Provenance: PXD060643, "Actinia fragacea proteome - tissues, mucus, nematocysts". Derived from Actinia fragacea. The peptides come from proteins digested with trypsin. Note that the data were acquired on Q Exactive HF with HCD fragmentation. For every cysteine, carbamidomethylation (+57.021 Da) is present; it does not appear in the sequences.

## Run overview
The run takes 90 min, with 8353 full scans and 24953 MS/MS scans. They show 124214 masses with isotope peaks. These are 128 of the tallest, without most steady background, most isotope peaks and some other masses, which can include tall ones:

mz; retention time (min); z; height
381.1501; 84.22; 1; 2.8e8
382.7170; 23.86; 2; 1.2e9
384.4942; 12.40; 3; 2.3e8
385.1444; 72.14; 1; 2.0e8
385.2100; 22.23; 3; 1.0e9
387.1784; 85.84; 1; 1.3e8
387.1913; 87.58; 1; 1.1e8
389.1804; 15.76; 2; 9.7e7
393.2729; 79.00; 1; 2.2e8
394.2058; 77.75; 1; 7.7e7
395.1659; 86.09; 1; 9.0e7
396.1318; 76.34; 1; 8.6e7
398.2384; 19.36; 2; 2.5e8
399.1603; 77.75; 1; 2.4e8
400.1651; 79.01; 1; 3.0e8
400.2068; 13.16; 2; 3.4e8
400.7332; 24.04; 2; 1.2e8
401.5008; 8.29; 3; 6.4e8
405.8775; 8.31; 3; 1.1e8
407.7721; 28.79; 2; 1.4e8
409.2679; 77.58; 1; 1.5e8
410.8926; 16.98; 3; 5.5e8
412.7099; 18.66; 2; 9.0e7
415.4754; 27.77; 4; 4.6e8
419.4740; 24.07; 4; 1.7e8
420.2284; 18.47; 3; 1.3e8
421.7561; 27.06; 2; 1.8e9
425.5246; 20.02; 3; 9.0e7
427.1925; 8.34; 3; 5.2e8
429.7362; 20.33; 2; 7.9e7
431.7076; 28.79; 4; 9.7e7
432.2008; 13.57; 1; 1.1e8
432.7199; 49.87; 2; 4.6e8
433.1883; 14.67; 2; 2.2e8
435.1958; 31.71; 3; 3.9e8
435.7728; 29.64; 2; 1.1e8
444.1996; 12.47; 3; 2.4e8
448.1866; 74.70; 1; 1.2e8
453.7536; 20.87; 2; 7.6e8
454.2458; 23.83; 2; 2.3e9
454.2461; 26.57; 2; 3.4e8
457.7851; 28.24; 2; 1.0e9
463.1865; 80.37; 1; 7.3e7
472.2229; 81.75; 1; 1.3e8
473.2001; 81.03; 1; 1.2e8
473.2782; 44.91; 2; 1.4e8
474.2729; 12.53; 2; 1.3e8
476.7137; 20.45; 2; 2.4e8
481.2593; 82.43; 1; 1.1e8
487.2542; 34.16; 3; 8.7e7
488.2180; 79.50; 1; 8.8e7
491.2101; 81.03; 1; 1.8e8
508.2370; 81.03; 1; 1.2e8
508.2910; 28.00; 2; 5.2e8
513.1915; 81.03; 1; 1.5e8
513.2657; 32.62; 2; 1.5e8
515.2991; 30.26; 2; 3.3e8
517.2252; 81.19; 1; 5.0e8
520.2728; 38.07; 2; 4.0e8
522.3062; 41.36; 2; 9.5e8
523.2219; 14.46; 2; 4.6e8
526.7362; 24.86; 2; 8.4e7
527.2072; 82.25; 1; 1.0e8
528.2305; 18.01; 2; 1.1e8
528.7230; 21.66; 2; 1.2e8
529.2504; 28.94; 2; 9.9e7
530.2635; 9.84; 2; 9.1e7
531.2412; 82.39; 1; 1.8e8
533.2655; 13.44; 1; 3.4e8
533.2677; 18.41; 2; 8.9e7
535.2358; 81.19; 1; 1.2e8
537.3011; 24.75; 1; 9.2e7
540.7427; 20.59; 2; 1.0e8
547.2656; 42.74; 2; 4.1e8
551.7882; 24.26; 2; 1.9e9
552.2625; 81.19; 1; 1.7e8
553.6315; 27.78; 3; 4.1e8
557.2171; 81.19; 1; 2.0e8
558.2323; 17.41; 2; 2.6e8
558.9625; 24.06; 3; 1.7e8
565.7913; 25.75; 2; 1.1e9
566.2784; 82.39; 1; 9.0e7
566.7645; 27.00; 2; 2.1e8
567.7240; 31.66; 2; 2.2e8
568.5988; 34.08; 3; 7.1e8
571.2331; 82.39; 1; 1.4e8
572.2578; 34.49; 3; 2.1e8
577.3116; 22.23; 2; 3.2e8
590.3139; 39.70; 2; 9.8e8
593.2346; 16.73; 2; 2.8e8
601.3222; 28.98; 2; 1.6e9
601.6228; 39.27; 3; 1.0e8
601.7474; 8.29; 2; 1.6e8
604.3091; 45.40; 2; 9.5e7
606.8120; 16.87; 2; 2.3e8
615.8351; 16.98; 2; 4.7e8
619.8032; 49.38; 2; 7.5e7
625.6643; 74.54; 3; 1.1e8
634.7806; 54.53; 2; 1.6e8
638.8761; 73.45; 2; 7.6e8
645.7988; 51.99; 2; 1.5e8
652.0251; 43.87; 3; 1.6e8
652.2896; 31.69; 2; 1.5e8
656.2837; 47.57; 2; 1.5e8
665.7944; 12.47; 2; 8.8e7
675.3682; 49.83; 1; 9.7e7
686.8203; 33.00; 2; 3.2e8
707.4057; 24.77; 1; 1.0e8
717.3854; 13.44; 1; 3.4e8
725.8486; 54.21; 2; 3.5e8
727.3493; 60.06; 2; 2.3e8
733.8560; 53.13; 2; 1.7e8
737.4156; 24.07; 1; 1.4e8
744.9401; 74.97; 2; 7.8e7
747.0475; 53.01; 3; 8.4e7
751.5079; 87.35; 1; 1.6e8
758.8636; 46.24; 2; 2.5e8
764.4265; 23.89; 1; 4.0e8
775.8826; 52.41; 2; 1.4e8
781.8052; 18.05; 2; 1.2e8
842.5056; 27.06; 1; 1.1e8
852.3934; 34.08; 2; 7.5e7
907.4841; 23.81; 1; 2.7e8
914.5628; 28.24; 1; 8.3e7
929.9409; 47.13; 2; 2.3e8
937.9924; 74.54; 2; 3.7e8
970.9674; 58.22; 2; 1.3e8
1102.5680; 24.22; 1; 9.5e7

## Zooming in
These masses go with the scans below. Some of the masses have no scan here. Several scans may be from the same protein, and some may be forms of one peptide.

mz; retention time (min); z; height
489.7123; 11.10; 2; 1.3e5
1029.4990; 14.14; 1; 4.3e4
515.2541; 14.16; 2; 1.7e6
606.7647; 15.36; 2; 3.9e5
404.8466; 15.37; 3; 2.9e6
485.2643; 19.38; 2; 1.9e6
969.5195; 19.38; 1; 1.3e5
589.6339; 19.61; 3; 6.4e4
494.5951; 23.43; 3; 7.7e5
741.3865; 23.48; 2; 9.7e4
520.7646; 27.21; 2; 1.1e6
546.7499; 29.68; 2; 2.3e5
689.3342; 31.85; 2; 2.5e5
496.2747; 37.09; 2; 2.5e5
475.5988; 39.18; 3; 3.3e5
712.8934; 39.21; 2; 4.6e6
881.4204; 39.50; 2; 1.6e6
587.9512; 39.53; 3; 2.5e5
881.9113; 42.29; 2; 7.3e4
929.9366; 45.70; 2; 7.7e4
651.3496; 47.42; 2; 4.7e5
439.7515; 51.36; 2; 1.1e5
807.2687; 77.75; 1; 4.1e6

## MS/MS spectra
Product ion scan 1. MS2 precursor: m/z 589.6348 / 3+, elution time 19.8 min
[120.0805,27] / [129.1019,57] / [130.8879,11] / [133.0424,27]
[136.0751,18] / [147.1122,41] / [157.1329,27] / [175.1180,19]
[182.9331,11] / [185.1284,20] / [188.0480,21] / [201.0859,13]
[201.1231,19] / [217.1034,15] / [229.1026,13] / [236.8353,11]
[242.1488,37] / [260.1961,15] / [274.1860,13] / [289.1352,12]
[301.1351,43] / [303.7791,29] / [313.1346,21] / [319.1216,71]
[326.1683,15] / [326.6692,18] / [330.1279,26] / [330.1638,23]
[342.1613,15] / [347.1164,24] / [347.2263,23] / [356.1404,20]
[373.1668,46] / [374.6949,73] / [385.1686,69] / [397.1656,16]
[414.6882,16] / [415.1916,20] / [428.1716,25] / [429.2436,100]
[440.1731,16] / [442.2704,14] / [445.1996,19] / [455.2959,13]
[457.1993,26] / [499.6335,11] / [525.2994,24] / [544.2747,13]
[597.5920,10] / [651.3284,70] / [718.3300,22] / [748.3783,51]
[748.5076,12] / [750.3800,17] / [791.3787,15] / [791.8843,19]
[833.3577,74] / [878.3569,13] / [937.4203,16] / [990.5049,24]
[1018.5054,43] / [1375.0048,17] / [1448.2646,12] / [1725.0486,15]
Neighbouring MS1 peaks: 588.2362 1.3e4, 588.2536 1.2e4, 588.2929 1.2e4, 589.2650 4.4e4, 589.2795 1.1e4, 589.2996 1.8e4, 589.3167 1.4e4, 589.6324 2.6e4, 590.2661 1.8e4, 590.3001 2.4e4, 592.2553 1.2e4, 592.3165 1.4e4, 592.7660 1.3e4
Best match: AITRPMFSNPPNHGAR as its M+1 isotope
Estimated probability: 80%
Protein: Aspartate aminotransferase (LOC116291719, A0A6P8HQA5, Actinia tenebrosa), if the peptide is right
Matched peaks: 175.1180 is y1+ | 651.3284 is y6+ | 326.1683 is y6++ | 748.3783 is y7+ | 374.6949 is y7++ | 791.3787 is y14++ | 185.1284 is b2+ | 442.2704 is b4+ | 1018.5054 is b9+ | 157.1329 is a2+ | 120.0805 is Imm-F | 326.6692 is y6++ M+1 | 791.8843 is y14++ M+1

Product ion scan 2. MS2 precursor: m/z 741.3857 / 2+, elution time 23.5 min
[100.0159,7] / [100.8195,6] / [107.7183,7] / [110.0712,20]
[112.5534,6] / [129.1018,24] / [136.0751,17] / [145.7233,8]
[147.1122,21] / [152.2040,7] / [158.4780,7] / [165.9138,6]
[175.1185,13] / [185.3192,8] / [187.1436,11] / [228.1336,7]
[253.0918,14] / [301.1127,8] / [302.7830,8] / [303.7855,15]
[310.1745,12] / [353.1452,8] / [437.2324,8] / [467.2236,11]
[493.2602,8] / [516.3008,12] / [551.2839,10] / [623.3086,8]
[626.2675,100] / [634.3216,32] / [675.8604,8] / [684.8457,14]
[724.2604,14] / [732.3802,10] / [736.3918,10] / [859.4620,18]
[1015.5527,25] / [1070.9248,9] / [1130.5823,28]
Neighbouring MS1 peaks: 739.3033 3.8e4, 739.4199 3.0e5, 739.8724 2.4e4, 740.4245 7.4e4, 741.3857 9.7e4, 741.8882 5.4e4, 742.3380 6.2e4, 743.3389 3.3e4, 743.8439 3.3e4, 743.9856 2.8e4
Best match: ITHDGVLHVEAYK
Estimated probability: 99%
Protein: Heat shock protein homolog (LOC116303828, A0A6P8ISI5, Actinia tenebrosa)
Matched peaks: 147.1122 is y1+ | 310.1745 is y2+ | 859.4620 is y7+ | 1015.5527 is y9+ | 1130.5823 is y10+ | 634.3216 is y11++ | 684.8457 is y12++ | 467.2236 is b4+ | 623.3086 is b6+ | 736.3918 is b7+ | 437.2324 is b8++ | 551.2839 is b10++ | 129.1018 is y1-H2O+ | 187.1436 is a2+ | 732.3802 is p-H2O++ | 253.0918 is internal-HD | 110.0712 is Imm-H | 136.0751 is Imm-Y

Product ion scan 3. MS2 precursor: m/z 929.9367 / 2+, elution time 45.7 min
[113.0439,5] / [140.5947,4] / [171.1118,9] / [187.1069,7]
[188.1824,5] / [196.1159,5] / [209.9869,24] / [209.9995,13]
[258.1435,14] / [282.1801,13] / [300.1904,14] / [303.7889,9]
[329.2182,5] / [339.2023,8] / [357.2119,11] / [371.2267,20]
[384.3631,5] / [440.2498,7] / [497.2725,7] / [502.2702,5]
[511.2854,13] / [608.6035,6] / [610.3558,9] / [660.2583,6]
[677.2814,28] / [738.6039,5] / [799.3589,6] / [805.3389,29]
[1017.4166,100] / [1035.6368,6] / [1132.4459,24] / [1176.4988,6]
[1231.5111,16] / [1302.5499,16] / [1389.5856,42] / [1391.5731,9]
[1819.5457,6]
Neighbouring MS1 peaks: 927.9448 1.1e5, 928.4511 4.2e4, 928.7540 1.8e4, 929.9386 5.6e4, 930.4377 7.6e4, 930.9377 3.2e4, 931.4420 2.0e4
Best match: unknown

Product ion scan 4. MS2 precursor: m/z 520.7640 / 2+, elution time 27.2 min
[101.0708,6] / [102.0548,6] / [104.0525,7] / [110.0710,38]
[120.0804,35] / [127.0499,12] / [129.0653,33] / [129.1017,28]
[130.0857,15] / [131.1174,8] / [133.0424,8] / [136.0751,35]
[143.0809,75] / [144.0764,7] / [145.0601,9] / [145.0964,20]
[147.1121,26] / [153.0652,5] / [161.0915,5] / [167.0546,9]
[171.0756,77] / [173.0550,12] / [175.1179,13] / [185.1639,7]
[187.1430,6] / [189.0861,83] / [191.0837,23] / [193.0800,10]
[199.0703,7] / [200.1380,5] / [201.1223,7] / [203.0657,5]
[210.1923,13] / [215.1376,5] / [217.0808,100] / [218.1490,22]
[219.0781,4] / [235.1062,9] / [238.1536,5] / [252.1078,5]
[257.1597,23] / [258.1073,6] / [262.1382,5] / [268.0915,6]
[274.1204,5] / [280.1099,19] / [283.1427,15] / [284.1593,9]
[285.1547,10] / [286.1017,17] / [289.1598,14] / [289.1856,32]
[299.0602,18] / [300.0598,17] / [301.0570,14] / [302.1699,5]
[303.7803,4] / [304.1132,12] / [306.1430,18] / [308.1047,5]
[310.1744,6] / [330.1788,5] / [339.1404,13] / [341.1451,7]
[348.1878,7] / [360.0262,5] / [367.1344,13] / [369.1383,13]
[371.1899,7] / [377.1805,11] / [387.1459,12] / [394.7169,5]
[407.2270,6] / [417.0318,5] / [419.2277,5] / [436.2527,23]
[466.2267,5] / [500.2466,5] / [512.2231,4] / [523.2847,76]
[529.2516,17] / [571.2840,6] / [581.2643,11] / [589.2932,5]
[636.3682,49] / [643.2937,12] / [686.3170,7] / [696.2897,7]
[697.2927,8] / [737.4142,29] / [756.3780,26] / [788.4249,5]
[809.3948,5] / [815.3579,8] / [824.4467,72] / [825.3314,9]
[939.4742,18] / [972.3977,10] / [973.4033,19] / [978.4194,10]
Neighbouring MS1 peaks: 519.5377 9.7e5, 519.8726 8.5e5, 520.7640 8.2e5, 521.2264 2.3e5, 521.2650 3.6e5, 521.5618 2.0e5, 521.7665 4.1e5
Best match: TDSTISFAAK
Estimated probability: 99%
Protein: DBH-like monooxygenase protein 2 homolog (LOC116291339, A0A6P8HF57, Actinia tenebrosa)
Matched peaks: 147.1121 is y1+ | 218.1490 is y2+ | 289.1856 is y3+ | 436.2527 is y4+ | 523.2847 is y5+ | 636.3682 is y6+ | 737.4142 is y7+ | 824.4467 is y8+ | 939.4742 is y9+ | 217.0808 is b2+ | 304.1132 is b3+ | 129.1017 is y1-H2O+ | 130.0857 is y1-NH3+ | 200.1380 is y2-H2O+ | 201.1223 is y2-NH3+ | 419.2277 is y4-NH3+ | 310.1744 is y6-NH3++ | 199.0703 is b2-H2O+ | 286.1017 is b3-H2O+ | 387.1459 is b4-H2O+ | 189.0861 is a2+ | 284.1593 is internal-STI-H2O | 302.1699 is internal-STI | 306.1430 is internal-SFA | 330.1788 is internal-ISF-H2O | 348.1878 is internal-ISF | 377.1805 is internal-SFAA | 120.0804 is Imm-F

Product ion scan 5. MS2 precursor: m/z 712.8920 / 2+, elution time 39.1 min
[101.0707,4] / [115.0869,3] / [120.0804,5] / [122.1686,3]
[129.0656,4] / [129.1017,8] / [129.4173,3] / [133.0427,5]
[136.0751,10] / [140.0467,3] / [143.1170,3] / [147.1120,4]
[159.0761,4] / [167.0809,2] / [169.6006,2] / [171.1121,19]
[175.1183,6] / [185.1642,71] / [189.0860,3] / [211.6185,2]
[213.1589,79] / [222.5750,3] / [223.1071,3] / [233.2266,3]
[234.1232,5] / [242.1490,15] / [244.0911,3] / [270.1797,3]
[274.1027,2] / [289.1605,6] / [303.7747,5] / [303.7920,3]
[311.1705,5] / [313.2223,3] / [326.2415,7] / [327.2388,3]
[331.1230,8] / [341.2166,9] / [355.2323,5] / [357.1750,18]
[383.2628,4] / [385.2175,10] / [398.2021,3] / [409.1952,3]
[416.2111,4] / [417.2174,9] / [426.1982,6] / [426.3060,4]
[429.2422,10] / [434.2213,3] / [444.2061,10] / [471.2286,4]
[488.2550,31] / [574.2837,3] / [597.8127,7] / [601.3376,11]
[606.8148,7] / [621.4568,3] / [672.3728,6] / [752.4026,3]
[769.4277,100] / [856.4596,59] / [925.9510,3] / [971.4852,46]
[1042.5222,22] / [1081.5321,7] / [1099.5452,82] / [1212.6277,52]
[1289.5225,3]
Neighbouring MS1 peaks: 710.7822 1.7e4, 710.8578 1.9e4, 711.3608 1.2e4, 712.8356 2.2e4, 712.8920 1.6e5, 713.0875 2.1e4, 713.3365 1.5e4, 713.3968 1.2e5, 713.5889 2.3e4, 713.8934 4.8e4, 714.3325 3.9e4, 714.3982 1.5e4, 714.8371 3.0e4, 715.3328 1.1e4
Best match: LVLGADSPAIAQNR
Estimated probability: 99%
Protein: Aspartate aminotransferase (LOC116291719, A0A6P8HQA5, Actinia tenebrosa)
Matched peaks: 175.1183 is y1+ | 289.1605 is y2+ | 417.2174 is y3+ | 488.2550 is y4+ | 601.3376 is y5+ | 672.3728 is y6+ | 769.4277 is y7+ | 385.2175 is y7++ | 856.4596 is y8+ | 971.4852 is y9+ | 1042.5222 is y10+ | 1099.5452 is y11+ | 1212.6277 is y12+ | 606.8148 is y12++ | 213.1589 is b2+ | 326.2415 is b3+ | 383.2628 is b4+ | 471.2286 is y4-NH3+ | 752.4026 is y7-NH3+ | 1081.5321 is y11-H2O+ | 597.8127 is y12-H2O++ | 185.1642 is a2+ | 129.0656 is internal-GA | 143.1170 is internal-LG-CO | 171.1121 is internal-LG | 242.1490 is internal-LGA | 244.0911 is internal-GAD | 270.1797 is internal-VLG | 274.1027 is internal-ADS | 331.1230 is internal-GADS | 341.2166 is internal-VLGA | 357.1750 is internal-LGAD | 101.0707 is Imm-Q

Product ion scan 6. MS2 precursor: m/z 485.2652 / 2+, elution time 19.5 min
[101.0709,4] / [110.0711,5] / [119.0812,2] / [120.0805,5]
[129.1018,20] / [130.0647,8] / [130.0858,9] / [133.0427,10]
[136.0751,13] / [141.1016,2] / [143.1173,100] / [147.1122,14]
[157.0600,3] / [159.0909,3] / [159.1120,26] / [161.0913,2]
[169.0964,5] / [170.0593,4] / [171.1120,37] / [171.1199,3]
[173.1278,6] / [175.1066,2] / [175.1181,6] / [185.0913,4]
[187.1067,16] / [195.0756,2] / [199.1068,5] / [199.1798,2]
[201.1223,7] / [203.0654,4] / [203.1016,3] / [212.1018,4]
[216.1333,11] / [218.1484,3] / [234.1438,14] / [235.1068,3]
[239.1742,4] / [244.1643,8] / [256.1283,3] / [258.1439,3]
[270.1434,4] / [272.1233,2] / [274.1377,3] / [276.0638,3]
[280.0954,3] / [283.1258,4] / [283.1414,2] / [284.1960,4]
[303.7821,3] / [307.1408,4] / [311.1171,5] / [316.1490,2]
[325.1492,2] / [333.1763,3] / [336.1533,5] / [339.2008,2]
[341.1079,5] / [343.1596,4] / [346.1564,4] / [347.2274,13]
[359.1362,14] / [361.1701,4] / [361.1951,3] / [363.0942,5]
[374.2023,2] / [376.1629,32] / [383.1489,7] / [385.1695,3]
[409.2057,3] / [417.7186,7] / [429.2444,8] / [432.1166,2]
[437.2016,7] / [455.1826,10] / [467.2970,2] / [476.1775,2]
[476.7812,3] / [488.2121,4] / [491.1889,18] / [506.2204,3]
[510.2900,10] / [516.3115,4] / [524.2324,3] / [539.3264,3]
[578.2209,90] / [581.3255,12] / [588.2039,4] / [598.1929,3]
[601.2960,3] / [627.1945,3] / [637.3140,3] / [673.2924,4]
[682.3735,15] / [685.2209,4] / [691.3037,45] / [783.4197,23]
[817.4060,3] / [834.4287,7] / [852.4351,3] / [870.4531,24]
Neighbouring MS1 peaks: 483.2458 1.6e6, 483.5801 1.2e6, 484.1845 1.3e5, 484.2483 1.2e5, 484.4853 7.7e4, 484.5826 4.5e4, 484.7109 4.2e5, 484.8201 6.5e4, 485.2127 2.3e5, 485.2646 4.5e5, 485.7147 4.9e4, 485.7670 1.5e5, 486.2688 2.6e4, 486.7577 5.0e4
Best match: VSTTAYISK
Estimated probability: 99%
Protein: Aspartate aminotransferase (LOC116291719, A0A6P8HQA5, Actinia tenebrosa)
Matched peaks: 147.1122 is y1+ | 234.1438 is y2+ | 347.2274 is y3+ | 510.2900 is y4+ | 581.3255 is y5+ | 682.3735 is y6+ | 783.4197 is y7+ | 870.4531 is y8+ | 187.1067 is b2+ | 129.1018 is y1-H2O+ | 130.0858 is y1-NH3+ | 216.1333 is y2-H2O+ | 333.1763 is y6-NH3++ | 852.4351 is y8-H2O+ | 169.0964 is b2-H2O+ | 270.1434 is b3-H2O+ | 159.1120 is a2+ | 256.1283 is internal-TTA-H2O | 274.1377 is internal-TTA | 336.1533 is internal-TAY | 361.1701 is internal-STTA | 437.2016 is internal-TTAY | 136.0751 is Imm-Y

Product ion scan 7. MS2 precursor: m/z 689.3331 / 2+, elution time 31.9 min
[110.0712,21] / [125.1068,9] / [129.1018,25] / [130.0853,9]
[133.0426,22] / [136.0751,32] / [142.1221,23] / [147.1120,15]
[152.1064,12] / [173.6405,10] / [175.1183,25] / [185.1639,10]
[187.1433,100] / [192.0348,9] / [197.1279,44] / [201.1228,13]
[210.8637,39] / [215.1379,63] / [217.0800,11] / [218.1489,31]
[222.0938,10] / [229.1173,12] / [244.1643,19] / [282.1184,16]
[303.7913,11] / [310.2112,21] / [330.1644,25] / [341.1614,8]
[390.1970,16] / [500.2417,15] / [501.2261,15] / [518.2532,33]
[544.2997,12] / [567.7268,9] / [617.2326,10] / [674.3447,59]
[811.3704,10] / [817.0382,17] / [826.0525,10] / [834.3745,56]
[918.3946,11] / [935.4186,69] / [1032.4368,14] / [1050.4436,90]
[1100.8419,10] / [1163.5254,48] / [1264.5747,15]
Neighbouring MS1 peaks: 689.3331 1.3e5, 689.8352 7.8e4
Best match: LTLDTCGVQGDAK
Estimated probability: 99%
Protein: Fermitin family homolog 2-like (LOC116308957, A0A6P8JGB6, Actinia tenebrosa)
Matched peaks: 147.1120 is y1+ | 218.1489 is y2+ | 390.1970 is y4+ | 518.2532 is y5+ | 674.3447 is y7+ | 834.3745 is y8+ | 935.4186 is y9+ | 1050.4436 is y10+ | 1163.5254 is y11+ | 1264.5747 is y12+ | 215.1379 is b2+ | 544.2997 is b5+ | 129.1018 is y1-H2O+ | 130.0853 is y1-NH3+ | 201.1228 is y2-NH3+ | 500.2417 is y5-H2O+ | 501.2261 is y5-NH3+ | 918.3946 is y9-NH3+ | 1032.4368 is y10-H2O+ | 197.1279 is b2-H2O+ | 310.2112 is b3-H2O+ | 187.1433 is a2+ | 217.0800 is internal-DT | 229.1173 is internal-LD | 330.1644 is internal-TLD | 133.0426 is Imm-C(cam)

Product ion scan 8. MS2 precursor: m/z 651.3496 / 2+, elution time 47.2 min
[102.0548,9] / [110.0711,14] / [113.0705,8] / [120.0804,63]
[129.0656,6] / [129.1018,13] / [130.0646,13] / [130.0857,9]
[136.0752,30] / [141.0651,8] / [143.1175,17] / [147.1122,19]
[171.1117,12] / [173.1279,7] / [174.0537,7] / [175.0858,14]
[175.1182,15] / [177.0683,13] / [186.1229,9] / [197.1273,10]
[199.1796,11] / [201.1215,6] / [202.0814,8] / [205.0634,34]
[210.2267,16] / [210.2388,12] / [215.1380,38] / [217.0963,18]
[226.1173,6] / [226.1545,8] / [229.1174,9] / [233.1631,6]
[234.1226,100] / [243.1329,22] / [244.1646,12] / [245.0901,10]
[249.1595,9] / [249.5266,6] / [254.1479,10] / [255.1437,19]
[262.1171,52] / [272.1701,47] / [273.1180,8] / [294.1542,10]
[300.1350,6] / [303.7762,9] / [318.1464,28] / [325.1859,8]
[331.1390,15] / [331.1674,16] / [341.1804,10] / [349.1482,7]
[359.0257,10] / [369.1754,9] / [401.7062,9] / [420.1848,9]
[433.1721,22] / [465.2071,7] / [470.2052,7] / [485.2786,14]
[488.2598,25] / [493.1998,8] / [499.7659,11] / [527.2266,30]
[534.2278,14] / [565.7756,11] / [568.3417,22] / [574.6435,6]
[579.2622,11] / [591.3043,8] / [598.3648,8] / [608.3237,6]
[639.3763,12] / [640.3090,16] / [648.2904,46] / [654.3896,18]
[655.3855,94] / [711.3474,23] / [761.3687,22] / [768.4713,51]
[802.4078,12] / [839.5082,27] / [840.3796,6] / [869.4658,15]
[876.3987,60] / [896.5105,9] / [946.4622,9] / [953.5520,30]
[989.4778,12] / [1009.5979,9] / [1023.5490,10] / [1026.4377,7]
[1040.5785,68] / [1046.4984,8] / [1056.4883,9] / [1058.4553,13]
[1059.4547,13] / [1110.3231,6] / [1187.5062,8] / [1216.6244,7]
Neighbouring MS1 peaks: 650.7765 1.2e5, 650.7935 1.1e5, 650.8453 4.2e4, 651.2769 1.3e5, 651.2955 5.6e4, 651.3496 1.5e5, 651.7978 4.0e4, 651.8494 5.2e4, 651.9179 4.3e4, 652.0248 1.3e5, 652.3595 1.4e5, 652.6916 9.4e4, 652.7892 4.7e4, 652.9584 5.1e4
Best match: NFSNAIGINVPR
Estimated probability: 99%
Protein: UTP--glucose-1-phosphate uridylyltransferase (LOC116294383, A0A6P8HQL2, Actinia tenebrosa)
Matched peaks: 175.1182 is y1+ | 272.1701 is y2+ | 485.2786 is y4+ | 598.3648 is y5+ | 655.3855 is y6+ | 768.4713 is y7+ | 839.5082 is y8+ | 953.5520 is y9+ | 1040.5785 is y10+ | 262.1171 is b2+ | 349.1482 is b3+ | 534.2278 is b5+ | 255.1437 is y2-NH3+ | 1023.5490 is y10-NH3+ | 245.0901 is b2-NH3+ | 331.1390 is b3-H2O+ | 234.1226 is a2+ | 273.1180 is internal-SNA | 420.1848 is internal-FSNA | 120.0804 is Imm-F

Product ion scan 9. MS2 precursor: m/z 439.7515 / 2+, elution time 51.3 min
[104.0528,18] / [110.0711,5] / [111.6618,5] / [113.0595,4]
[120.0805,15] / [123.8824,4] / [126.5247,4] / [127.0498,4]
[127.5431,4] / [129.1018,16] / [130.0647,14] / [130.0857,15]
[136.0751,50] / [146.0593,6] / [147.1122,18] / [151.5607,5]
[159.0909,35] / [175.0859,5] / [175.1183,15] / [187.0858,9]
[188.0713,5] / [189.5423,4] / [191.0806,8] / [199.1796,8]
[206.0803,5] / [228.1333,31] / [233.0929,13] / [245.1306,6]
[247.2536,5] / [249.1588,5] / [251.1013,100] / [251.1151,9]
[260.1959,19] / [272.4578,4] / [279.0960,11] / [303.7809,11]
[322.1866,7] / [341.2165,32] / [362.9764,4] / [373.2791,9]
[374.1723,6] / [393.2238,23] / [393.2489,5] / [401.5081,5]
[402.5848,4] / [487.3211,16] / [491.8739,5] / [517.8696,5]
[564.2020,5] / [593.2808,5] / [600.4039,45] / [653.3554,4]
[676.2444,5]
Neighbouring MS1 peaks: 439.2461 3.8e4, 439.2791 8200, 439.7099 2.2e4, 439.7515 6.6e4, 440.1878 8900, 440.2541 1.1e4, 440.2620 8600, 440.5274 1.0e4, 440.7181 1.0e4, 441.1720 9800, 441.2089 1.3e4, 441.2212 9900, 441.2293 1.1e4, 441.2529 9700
Best match: DYLNLIK
Estimated probability: 95%
Protein: Fermitin family homolog 2-like (LOC116308957, A0A6P8JGB6, Actinia tenebrosa)
Matched peaks: 147.1122 is y1+ | 260.1959 is y2+ | 373.2791 is y3+ | 487.3211 is y4+ | 600.4039 is y5+ | 279.0960 is b2+ | 129.1018 is y1-H2O+ | 130.0857 is y1-NH3+ | 374.1723 is b3-H2O+ | 251.1013 is a2+ | 228.1333 is internal-LN | 341.2165 is internal-LNL | 136.0751 is Imm-Y

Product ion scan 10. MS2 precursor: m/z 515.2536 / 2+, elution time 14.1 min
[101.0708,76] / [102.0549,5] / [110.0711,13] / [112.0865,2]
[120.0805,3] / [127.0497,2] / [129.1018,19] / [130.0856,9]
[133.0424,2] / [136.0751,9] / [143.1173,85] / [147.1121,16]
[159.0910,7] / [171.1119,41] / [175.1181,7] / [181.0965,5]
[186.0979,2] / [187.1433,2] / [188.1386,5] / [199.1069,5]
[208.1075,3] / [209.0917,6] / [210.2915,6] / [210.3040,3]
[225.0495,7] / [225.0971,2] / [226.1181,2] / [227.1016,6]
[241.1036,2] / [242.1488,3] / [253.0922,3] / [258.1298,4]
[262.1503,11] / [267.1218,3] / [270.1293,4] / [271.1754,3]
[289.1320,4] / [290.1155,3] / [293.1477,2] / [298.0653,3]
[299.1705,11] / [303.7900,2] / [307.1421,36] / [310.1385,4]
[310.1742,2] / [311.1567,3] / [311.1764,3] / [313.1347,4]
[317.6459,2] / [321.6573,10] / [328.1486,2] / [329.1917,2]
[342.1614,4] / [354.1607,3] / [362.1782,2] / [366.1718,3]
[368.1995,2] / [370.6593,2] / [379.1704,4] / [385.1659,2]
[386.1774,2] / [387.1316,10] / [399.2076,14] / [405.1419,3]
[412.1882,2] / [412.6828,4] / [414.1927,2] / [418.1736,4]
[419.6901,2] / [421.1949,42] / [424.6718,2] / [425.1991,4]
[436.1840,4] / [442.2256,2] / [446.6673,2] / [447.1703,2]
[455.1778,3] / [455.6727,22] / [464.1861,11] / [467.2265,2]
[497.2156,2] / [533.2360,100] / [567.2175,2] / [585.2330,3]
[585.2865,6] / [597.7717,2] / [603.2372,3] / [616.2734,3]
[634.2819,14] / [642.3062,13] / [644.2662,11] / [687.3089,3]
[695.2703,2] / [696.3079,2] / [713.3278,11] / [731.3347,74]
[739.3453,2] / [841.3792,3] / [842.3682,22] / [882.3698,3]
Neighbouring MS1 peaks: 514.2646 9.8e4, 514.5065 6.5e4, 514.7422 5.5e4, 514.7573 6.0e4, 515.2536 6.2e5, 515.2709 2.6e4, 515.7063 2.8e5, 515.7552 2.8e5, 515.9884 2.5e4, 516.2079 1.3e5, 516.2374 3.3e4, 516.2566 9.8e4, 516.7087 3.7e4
Best match: GIQPTPECK
Estimated probability: 99%
Protein: Cathepsin B-like (LOC116293307, A0A6P8HVF3, Actinia tenebrosa)
Matched peaks: 147.1121 is y1+ | 307.1421 is y2+ | 436.1840 is y3+ | 533.2360 is y4+ | 267.1218 is y4++ | 634.2819 is y5+ | 317.6459 is y5++ | 731.3347 is y6+ | 366.1718 is y6++ | 171.1119 is b2+ | 299.1705 is b3+ | 129.1018 is y1-H2O+ | 130.0856 is y1-NH3+ | 289.1320 is y2-H2O+ | 290.1155 is y2-NH3+ | 418.1736 is y3-H2O+ | 616.2734 is y5-H2O+ | 713.3278 is y6-H2O+ | 841.3792 is y7-H2O+ | 842.3682 is y7-NH3+ | 421.1949 is y7-H2O++ | 143.1173 is a2+ | 271.1754 is a3+ | 181.0965 is internal-PT-H2O | 199.1069 is internal-PT | 209.0917 is internal-PE-H2O | 226.1181 is internal-QP | 227.1016 is internal-PE | 242.1488 is internal-IQ | 310.1385 is internal-TPE-H2O | 328.1486 is internal-TPE | 387.1316 is internal-PEC | 425.1991 is internal-PTPE | 585.2330 is internal-PTPEC | 101.0708 is Imm-Q | 102.0549 is Imm-E | 133.0424 is Imm-C(cam)

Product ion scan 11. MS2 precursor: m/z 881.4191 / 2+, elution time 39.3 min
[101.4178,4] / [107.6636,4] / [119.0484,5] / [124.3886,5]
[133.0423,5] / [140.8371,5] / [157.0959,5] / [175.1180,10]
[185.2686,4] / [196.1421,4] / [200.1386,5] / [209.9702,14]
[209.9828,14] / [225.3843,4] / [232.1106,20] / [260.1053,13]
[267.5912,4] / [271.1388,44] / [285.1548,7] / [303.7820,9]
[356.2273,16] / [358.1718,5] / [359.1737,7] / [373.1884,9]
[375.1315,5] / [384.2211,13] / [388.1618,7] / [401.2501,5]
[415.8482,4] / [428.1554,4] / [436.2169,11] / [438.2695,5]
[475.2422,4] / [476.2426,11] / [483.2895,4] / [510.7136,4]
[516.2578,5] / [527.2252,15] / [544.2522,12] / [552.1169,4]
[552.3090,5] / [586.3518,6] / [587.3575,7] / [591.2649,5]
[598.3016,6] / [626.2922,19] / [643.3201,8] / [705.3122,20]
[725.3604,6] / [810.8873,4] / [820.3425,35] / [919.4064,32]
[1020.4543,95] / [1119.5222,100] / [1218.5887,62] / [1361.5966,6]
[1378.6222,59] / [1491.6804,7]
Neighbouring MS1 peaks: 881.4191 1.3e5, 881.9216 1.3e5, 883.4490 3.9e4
Best match: VGNLCVVTVDNDTAER
Estimated probability: 99%
Protein: Aspartate aminotransferase (LOC116291719, A0A6P8HQA5, Actinia tenebrosa)
Matched peaks: 175.1180 is y1+ | 476.2426 is y4+ | 591.2649 is y5+ | 705.3122 is y6+ | 820.3425 is y7+ | 919.4064 is y8+ | 1020.4543 is y9+ | 1119.5222 is y10+ | 1218.5887 is y11+ | 1378.6222 is y12+ | 157.0959 is b2+ | 271.1388 is b3+ | 384.2211 is b4+ | 544.2522 is b5+ | 643.3201 is b6+ | 358.1718 is y3-NH3+ | 1361.5966 is y12-NH3+ | 527.2252 is b5-NH3+ | 626.2922 is b6-NH3+ | 725.3604 is b7-NH3+ | 356.2273 is a4+ | 516.2578 is a5+ | 232.1106 is internal-CV-CO | 260.1053 is internal-CV | 285.1548 is internal-GNL | 359.1737 is internal-CVV | 373.1884 is internal-LCV | 388.1618 is internal-NLC | 133.0423 is Imm-C(cam)

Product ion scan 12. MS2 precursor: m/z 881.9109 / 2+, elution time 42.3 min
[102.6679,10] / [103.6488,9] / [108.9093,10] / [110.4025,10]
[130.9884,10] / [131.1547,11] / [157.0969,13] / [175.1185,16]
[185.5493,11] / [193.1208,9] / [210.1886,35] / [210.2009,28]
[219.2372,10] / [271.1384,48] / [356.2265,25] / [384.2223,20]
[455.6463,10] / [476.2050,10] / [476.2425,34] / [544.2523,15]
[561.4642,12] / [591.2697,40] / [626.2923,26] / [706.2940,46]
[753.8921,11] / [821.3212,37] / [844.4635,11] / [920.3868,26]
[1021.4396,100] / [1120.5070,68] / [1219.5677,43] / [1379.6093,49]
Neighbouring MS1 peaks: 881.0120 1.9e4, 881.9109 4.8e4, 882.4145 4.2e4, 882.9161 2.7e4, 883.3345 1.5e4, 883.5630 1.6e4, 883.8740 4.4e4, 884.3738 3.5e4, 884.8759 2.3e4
Compared with scan 11, the neutral mass is about 0.98 Da heavier. Shared peaks include that scan's b2+, b3+, b4+, b5+, y1+, y4+ and y5+. Shifted by that mass: that scan's y6+ to 706.2940, y7+ to 821.3212, y8+ to 920.3868, y9+ to 1021.4396, y10+ to 1120.5070.
Best match: VGNLCVVTVDN(+0.98)DTAER
Estimated probability: 99%
Protein: Aspartate aminotransferase (LOC116291719, A0A6P8HQA5, Actinia tenebrosa)
Matched peaks: 175.1185 is y1+ | 476.2425 is y4+ | 591.2697 is y5+ | 706.2940 is y6+ | 821.3212 is y7+ | 920.3868 is y8+ | 1021.4396 is y9+ | 1120.5070 is y10+ | 1219.5677 is y11+ | 1379.6093 is y12+ | 157.0969 is b2+ | 271.1384 is b3+ | 384.2223 is b4+ | 544.2523 is b5+ | 626.2923 is b6-NH3+ | 356.2265 is a4+

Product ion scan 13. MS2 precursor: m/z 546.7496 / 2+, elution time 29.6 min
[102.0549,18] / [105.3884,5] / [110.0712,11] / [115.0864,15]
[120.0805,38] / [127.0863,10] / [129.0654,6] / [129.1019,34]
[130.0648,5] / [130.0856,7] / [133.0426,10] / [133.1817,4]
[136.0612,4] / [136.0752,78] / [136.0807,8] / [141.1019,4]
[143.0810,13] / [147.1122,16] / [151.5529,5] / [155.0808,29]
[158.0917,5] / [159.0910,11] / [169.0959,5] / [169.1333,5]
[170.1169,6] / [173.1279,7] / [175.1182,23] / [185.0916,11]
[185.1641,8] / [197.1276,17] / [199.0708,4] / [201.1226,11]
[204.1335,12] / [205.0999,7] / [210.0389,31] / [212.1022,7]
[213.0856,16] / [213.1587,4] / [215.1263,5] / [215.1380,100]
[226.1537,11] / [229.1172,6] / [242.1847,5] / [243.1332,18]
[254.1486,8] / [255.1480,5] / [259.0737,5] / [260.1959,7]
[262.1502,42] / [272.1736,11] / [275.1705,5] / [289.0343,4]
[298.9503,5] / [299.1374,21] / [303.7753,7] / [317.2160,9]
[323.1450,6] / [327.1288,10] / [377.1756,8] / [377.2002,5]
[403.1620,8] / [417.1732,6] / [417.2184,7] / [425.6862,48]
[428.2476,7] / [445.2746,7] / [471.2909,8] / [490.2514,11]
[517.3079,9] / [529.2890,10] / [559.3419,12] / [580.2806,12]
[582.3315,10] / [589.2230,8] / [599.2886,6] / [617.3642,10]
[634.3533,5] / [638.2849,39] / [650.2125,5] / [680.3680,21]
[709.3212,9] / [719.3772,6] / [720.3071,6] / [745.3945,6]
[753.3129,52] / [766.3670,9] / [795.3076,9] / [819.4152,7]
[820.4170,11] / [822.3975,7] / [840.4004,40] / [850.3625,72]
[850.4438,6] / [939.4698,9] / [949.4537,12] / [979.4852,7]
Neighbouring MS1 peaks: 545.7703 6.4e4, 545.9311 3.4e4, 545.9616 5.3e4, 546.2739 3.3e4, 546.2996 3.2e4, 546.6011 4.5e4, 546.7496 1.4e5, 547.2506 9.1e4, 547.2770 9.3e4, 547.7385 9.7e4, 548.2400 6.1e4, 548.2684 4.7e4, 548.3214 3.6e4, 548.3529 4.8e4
Best match: EIPDNFDSR
Estimated probability: 99%
Protein: Cathepsin B-like (LOC116293307, A0A6P8HVF3, Actinia tenebrosa)
Matched peaks: 175.1182 is y1+ | 262.1502 is y2+ | 377.1756 is y3+ | 638.2849 is y5+ | 753.3129 is y6+ | 850.3625 is y7+ | 425.6862 is y7++ | 243.1332 is b2+ | 158.0917 is y1-NH3+ | 417.1732 is y7-NH3++ | 102.0549 is a1+ | 215.1380 is a2+ | 327.1288 is internal-PDN | 589.2230 is internal-PDNFD | 120.0805 is Imm-F

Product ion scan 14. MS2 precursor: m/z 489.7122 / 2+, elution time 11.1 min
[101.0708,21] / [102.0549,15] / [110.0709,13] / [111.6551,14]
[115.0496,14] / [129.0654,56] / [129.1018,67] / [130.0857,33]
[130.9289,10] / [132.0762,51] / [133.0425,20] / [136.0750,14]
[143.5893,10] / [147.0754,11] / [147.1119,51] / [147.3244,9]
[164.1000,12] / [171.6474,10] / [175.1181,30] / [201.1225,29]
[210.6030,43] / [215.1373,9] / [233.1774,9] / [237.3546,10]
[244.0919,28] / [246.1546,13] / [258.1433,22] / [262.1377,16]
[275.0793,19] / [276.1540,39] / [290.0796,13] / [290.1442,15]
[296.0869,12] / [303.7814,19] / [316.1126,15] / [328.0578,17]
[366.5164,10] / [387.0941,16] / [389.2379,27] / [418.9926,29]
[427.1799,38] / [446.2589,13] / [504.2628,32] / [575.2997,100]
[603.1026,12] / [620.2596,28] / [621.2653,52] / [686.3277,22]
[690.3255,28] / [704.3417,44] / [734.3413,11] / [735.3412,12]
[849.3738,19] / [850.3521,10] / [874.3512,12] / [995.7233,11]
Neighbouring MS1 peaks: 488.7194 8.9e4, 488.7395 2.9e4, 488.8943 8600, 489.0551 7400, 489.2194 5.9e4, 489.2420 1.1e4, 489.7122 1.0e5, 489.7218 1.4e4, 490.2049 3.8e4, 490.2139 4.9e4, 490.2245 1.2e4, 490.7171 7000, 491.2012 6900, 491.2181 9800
Best match: NECEGIEK
Estimated probability: 99%
Protein: Uncharacterized protein LOC116295652 (LOC116295652, A0A6P8I3K2, Actinia tenebrosa)
Matched peaks: 147.1119 is y1+ | 276.1540 is y2+ | 389.2379 is y3+ | 446.2589 is y4+ | 575.2997 is y5+ | 244.0919 is b2+ | 129.1018 is y1-H2O+ | 130.0857 is y1-NH3+ | 258.1433 is y2-H2O+ | 387.0941 is b3-NH3+ | 102.0549 is Imm-E | 133.0425 is Imm-C(cam)

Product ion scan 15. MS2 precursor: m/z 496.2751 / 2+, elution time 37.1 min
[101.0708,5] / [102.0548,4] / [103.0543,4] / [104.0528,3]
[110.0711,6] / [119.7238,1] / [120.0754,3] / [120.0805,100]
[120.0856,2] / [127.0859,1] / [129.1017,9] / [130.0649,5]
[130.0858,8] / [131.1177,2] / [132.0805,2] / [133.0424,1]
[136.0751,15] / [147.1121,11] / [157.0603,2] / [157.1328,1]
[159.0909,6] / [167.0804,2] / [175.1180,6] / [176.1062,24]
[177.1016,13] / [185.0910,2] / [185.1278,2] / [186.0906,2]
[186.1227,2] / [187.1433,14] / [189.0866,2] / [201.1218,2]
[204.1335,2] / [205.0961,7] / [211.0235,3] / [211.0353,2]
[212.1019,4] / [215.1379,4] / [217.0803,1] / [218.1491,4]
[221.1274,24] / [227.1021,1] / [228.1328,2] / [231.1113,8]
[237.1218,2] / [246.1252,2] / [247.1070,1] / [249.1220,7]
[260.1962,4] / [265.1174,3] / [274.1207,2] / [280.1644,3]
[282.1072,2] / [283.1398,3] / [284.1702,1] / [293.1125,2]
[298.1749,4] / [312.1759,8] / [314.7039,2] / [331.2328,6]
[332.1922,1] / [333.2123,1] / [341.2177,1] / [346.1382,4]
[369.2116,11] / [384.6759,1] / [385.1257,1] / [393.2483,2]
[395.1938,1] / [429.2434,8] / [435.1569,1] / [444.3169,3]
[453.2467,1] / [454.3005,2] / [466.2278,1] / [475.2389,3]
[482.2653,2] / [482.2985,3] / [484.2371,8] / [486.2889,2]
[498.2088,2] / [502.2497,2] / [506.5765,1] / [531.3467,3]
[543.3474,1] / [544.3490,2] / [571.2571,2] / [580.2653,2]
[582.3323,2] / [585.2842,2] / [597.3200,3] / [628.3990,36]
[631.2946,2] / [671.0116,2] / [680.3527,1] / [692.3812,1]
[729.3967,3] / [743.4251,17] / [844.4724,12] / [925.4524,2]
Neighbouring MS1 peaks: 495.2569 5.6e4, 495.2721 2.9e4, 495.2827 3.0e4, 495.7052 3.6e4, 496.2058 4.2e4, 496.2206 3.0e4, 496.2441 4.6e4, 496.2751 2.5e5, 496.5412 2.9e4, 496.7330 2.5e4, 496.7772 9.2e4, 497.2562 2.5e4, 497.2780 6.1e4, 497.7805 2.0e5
Best match: FTDPSIAIK
Estimated probability: 99%
Protein: GDP-L-fucose synthase (LOC116294148, A0A6P8HY65, Actinia tenebrosa)
Matched peaks: 147.1121 is y1+ | 260.1962 is y2+ | 331.2328 is y3+ | 444.3169 is y4+ | 531.3467 is y5+ | 628.3990 is y6+ | 314.7039 is y6++ | 743.4251 is y7+ | 844.4724 is y8+ | 249.1220 is b2+ | 129.1017 is y1-H2O+ | 130.0858 is y1-NH3+ | 231.1113 is b2-H2O+ | 346.1382 is b3-H2O+ | 221.1274 is a2+ | 157.1328 is internal-IA-CO | 167.0804 is internal-PS-H2O | 185.0910 is internal-PS | 185.1278 is internal-IA | 189.0866 is internal-TD-CO | 201.1218 is internal-SI | 217.0803 is internal-TD | 280.1644 is internal-PSI-H2O | 298.1749 is internal-PSI | 369.2116 is internal-PSIA | 482.2985 is internal-PSIAI | 120.0805 is Imm-F

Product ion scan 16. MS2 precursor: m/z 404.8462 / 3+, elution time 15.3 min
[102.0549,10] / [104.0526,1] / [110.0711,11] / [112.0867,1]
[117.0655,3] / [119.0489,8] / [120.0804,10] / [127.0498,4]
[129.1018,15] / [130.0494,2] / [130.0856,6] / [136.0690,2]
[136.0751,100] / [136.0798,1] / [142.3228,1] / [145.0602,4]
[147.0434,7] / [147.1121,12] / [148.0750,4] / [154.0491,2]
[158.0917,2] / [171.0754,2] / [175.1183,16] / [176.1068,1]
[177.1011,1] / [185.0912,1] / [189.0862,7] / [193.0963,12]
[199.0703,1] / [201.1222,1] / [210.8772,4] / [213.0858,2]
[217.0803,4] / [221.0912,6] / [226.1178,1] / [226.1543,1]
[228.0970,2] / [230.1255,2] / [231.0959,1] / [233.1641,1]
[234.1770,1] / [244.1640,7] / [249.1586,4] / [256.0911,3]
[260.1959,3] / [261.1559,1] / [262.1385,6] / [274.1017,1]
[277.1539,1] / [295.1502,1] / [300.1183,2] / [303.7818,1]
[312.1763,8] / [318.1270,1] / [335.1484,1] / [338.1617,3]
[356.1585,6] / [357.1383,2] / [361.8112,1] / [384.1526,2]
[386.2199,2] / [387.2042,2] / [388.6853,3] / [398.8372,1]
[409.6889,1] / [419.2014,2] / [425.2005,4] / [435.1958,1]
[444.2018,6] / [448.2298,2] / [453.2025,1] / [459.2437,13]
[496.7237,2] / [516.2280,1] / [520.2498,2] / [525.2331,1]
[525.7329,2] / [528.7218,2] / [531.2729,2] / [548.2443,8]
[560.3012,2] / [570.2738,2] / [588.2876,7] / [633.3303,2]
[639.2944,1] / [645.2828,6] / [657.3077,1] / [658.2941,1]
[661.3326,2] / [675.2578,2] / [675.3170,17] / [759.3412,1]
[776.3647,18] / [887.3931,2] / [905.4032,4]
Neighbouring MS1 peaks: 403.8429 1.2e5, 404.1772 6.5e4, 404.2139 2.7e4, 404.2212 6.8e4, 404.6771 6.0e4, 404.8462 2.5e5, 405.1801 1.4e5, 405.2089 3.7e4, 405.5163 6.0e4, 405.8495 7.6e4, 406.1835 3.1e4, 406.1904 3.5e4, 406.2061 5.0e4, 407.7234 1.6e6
Best match: YGSETSEFHR
Estimated probability: 99%
Protein: Heat shock protein homolog (LOC116303828, A0A6P8ISI5, Actinia tenebrosa)
Matched peaks: 175.1183 is y1+ | 312.1763 is y2+ | 459.2437 is y3+ | 230.1255 is y3++ | 588.2876 is y4+ | 675.3170 is y5+ | 338.1617 is y5++ | 776.3647 is y6+ | 388.6853 is y6++ | 905.4032 is y7+ | 453.2025 is y7++ | 496.7237 is y8++ | 525.2331 is y9++ | 221.0912 is b2+ | 158.0917 is y1-NH3+ | 295.1502 is y2-NH3+ | 570.2738 is y4-H2O+ | 657.3077 is y5-H2O+ | 658.2941 is y5-NH3+ | 759.3412 is y6-NH3+ | 887.3931 is y7-H2O+ | 444.2018 is y7-H2O++ | 516.2280 is y9-H2O++ | 193.0963 is a2+ | 398.8372 is p-H2O+++ | 117.0655 is internal-GS-CO | 127.0498 is internal-GS-H2O | 145.0602 is internal-GS | 171.0754 is internal-TS-H2O | 189.0862 is internal-TS | 199.0703 is internal-SE-H2O | 213.0858 is internal-ET-H2O | 217.0803 is internal-SE | 231.0959 is internal-ET | 256.0911 is internal-GSE-H2O | 274.1017 is internal-GSE | 300.1183 is internal-SET-H2O | 318.1270 is internal-SET | 102.0549 is Imm-E | 110.0711 is Imm-H | 112.0867 is Imm-R-NH3 | 120.0804 is Imm-F | 136.0751 is Imm-Y | 525.7329 is y9++ M+1

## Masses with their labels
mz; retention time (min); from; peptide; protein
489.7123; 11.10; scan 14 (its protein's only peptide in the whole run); NECEGIEK; Uncharacterized protein LOC116295652 (A0A6P8I3K2) (rests on one peptide)
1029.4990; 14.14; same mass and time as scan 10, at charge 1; GIQPTPECK; Cathepsin B-like (A0A6P8HVF3)
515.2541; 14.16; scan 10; GIQPTPECK; Cathepsin B-like (A0A6P8HVF3)
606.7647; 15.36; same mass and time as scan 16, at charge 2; YGSETSEFHR; Heat shock protein homolog (A0A6P8ISI5)
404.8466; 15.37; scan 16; YGSETSEFHR; Heat shock protein homolog (A0A6P8ISI5)
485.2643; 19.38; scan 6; VSTTAYISK; Aspartate aminotransferase (A0A6P8HQA5)
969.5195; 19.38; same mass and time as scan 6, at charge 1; VSTTAYISK; Aspartate aminotransferase (A0A6P8HQA5)
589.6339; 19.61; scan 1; AITRPMFSNPPNHGAR as its M+1 isotope (uncertain); Aspartate aminotransferase (A0A6P8HQA5), if the peptide is right
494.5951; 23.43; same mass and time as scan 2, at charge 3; ITHDGVLHVEAYK; Heat shock protein homolog (A0A6P8ISI5)
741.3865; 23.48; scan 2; ITHDGVLHVEAYK; Heat shock protein homolog (A0A6P8ISI5)
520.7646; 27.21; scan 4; TDSTISFAAK; DBH-like monooxygenase protein 2 homolog (A0A6P8HF57)
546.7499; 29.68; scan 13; EIPDNFDSR; Cathepsin B-like (A0A6P8HVF3)
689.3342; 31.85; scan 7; LTLDTCGVQGDAK; Fermitin family homolog 2-like (A0A6P8JGB6)
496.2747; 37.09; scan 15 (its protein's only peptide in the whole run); FTDPSIAIK; GDP-L-fucose synthase (A0A6P8HY65) (rests on one peptide)
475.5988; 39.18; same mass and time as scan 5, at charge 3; LVLGADSPAIAQNR; Aspartate aminotransferase (A0A6P8HQA5)
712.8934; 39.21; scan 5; LVLGADSPAIAQNR; Aspartate aminotransferase (A0A6P8HQA5)
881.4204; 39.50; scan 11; VGNLCVVTVDNDTAER; Aspartate aminotransferase (A0A6P8HQA5)
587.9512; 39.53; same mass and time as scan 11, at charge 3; VGNLCVVTVDNDTAER; Aspartate aminotransferase (A0A6P8HQA5)
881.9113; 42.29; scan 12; VGNLCVVTVDN(+0.98)DTAER; Aspartate aminotransferase (A0A6P8HQA5)
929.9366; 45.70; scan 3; unknown; -
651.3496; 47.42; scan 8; NFSNAIGINVPR; UTP--glucose-1-phosphate uridylyltransferase (A0A6P8HQL2)
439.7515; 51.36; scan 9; DYLNLIK; Fermitin family homolog 2-like (A0A6P8JGB6)
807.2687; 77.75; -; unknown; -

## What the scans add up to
- Scans 2 and 16: 2 peptides of Heat shock protein homolog (LOC116303828, A0A6P8ISI5, Actinia tenebrosa). These scans cover residues 42-51 and 68-80 of its 196 residues.
- Scans 5, 6, 11 and 12: 3 peptides of Aspartate aminotransferase (LOC116291719, A0A6P8HQA5, Actinia tenebrosa). These scans cover residues 91-104, 130-138 and 268-283 of its 413 residues. Scan 1 may belong here too.
- Scans 7 and 9: 2 peptides of Fermitin family homolog 2-like (LOC116308957, A0A6P8JGB6, Actinia tenebrosa). These scans cover residues 70-82 and 385-391 of its 684 residues.
- Scans 10 and 13: 2 peptides of Cathepsin B-like (LOC116293307, A0A6P8HVF3, Actinia tenebrosa). These scans cover residues 80-88 and 200-208 of its 333 residues.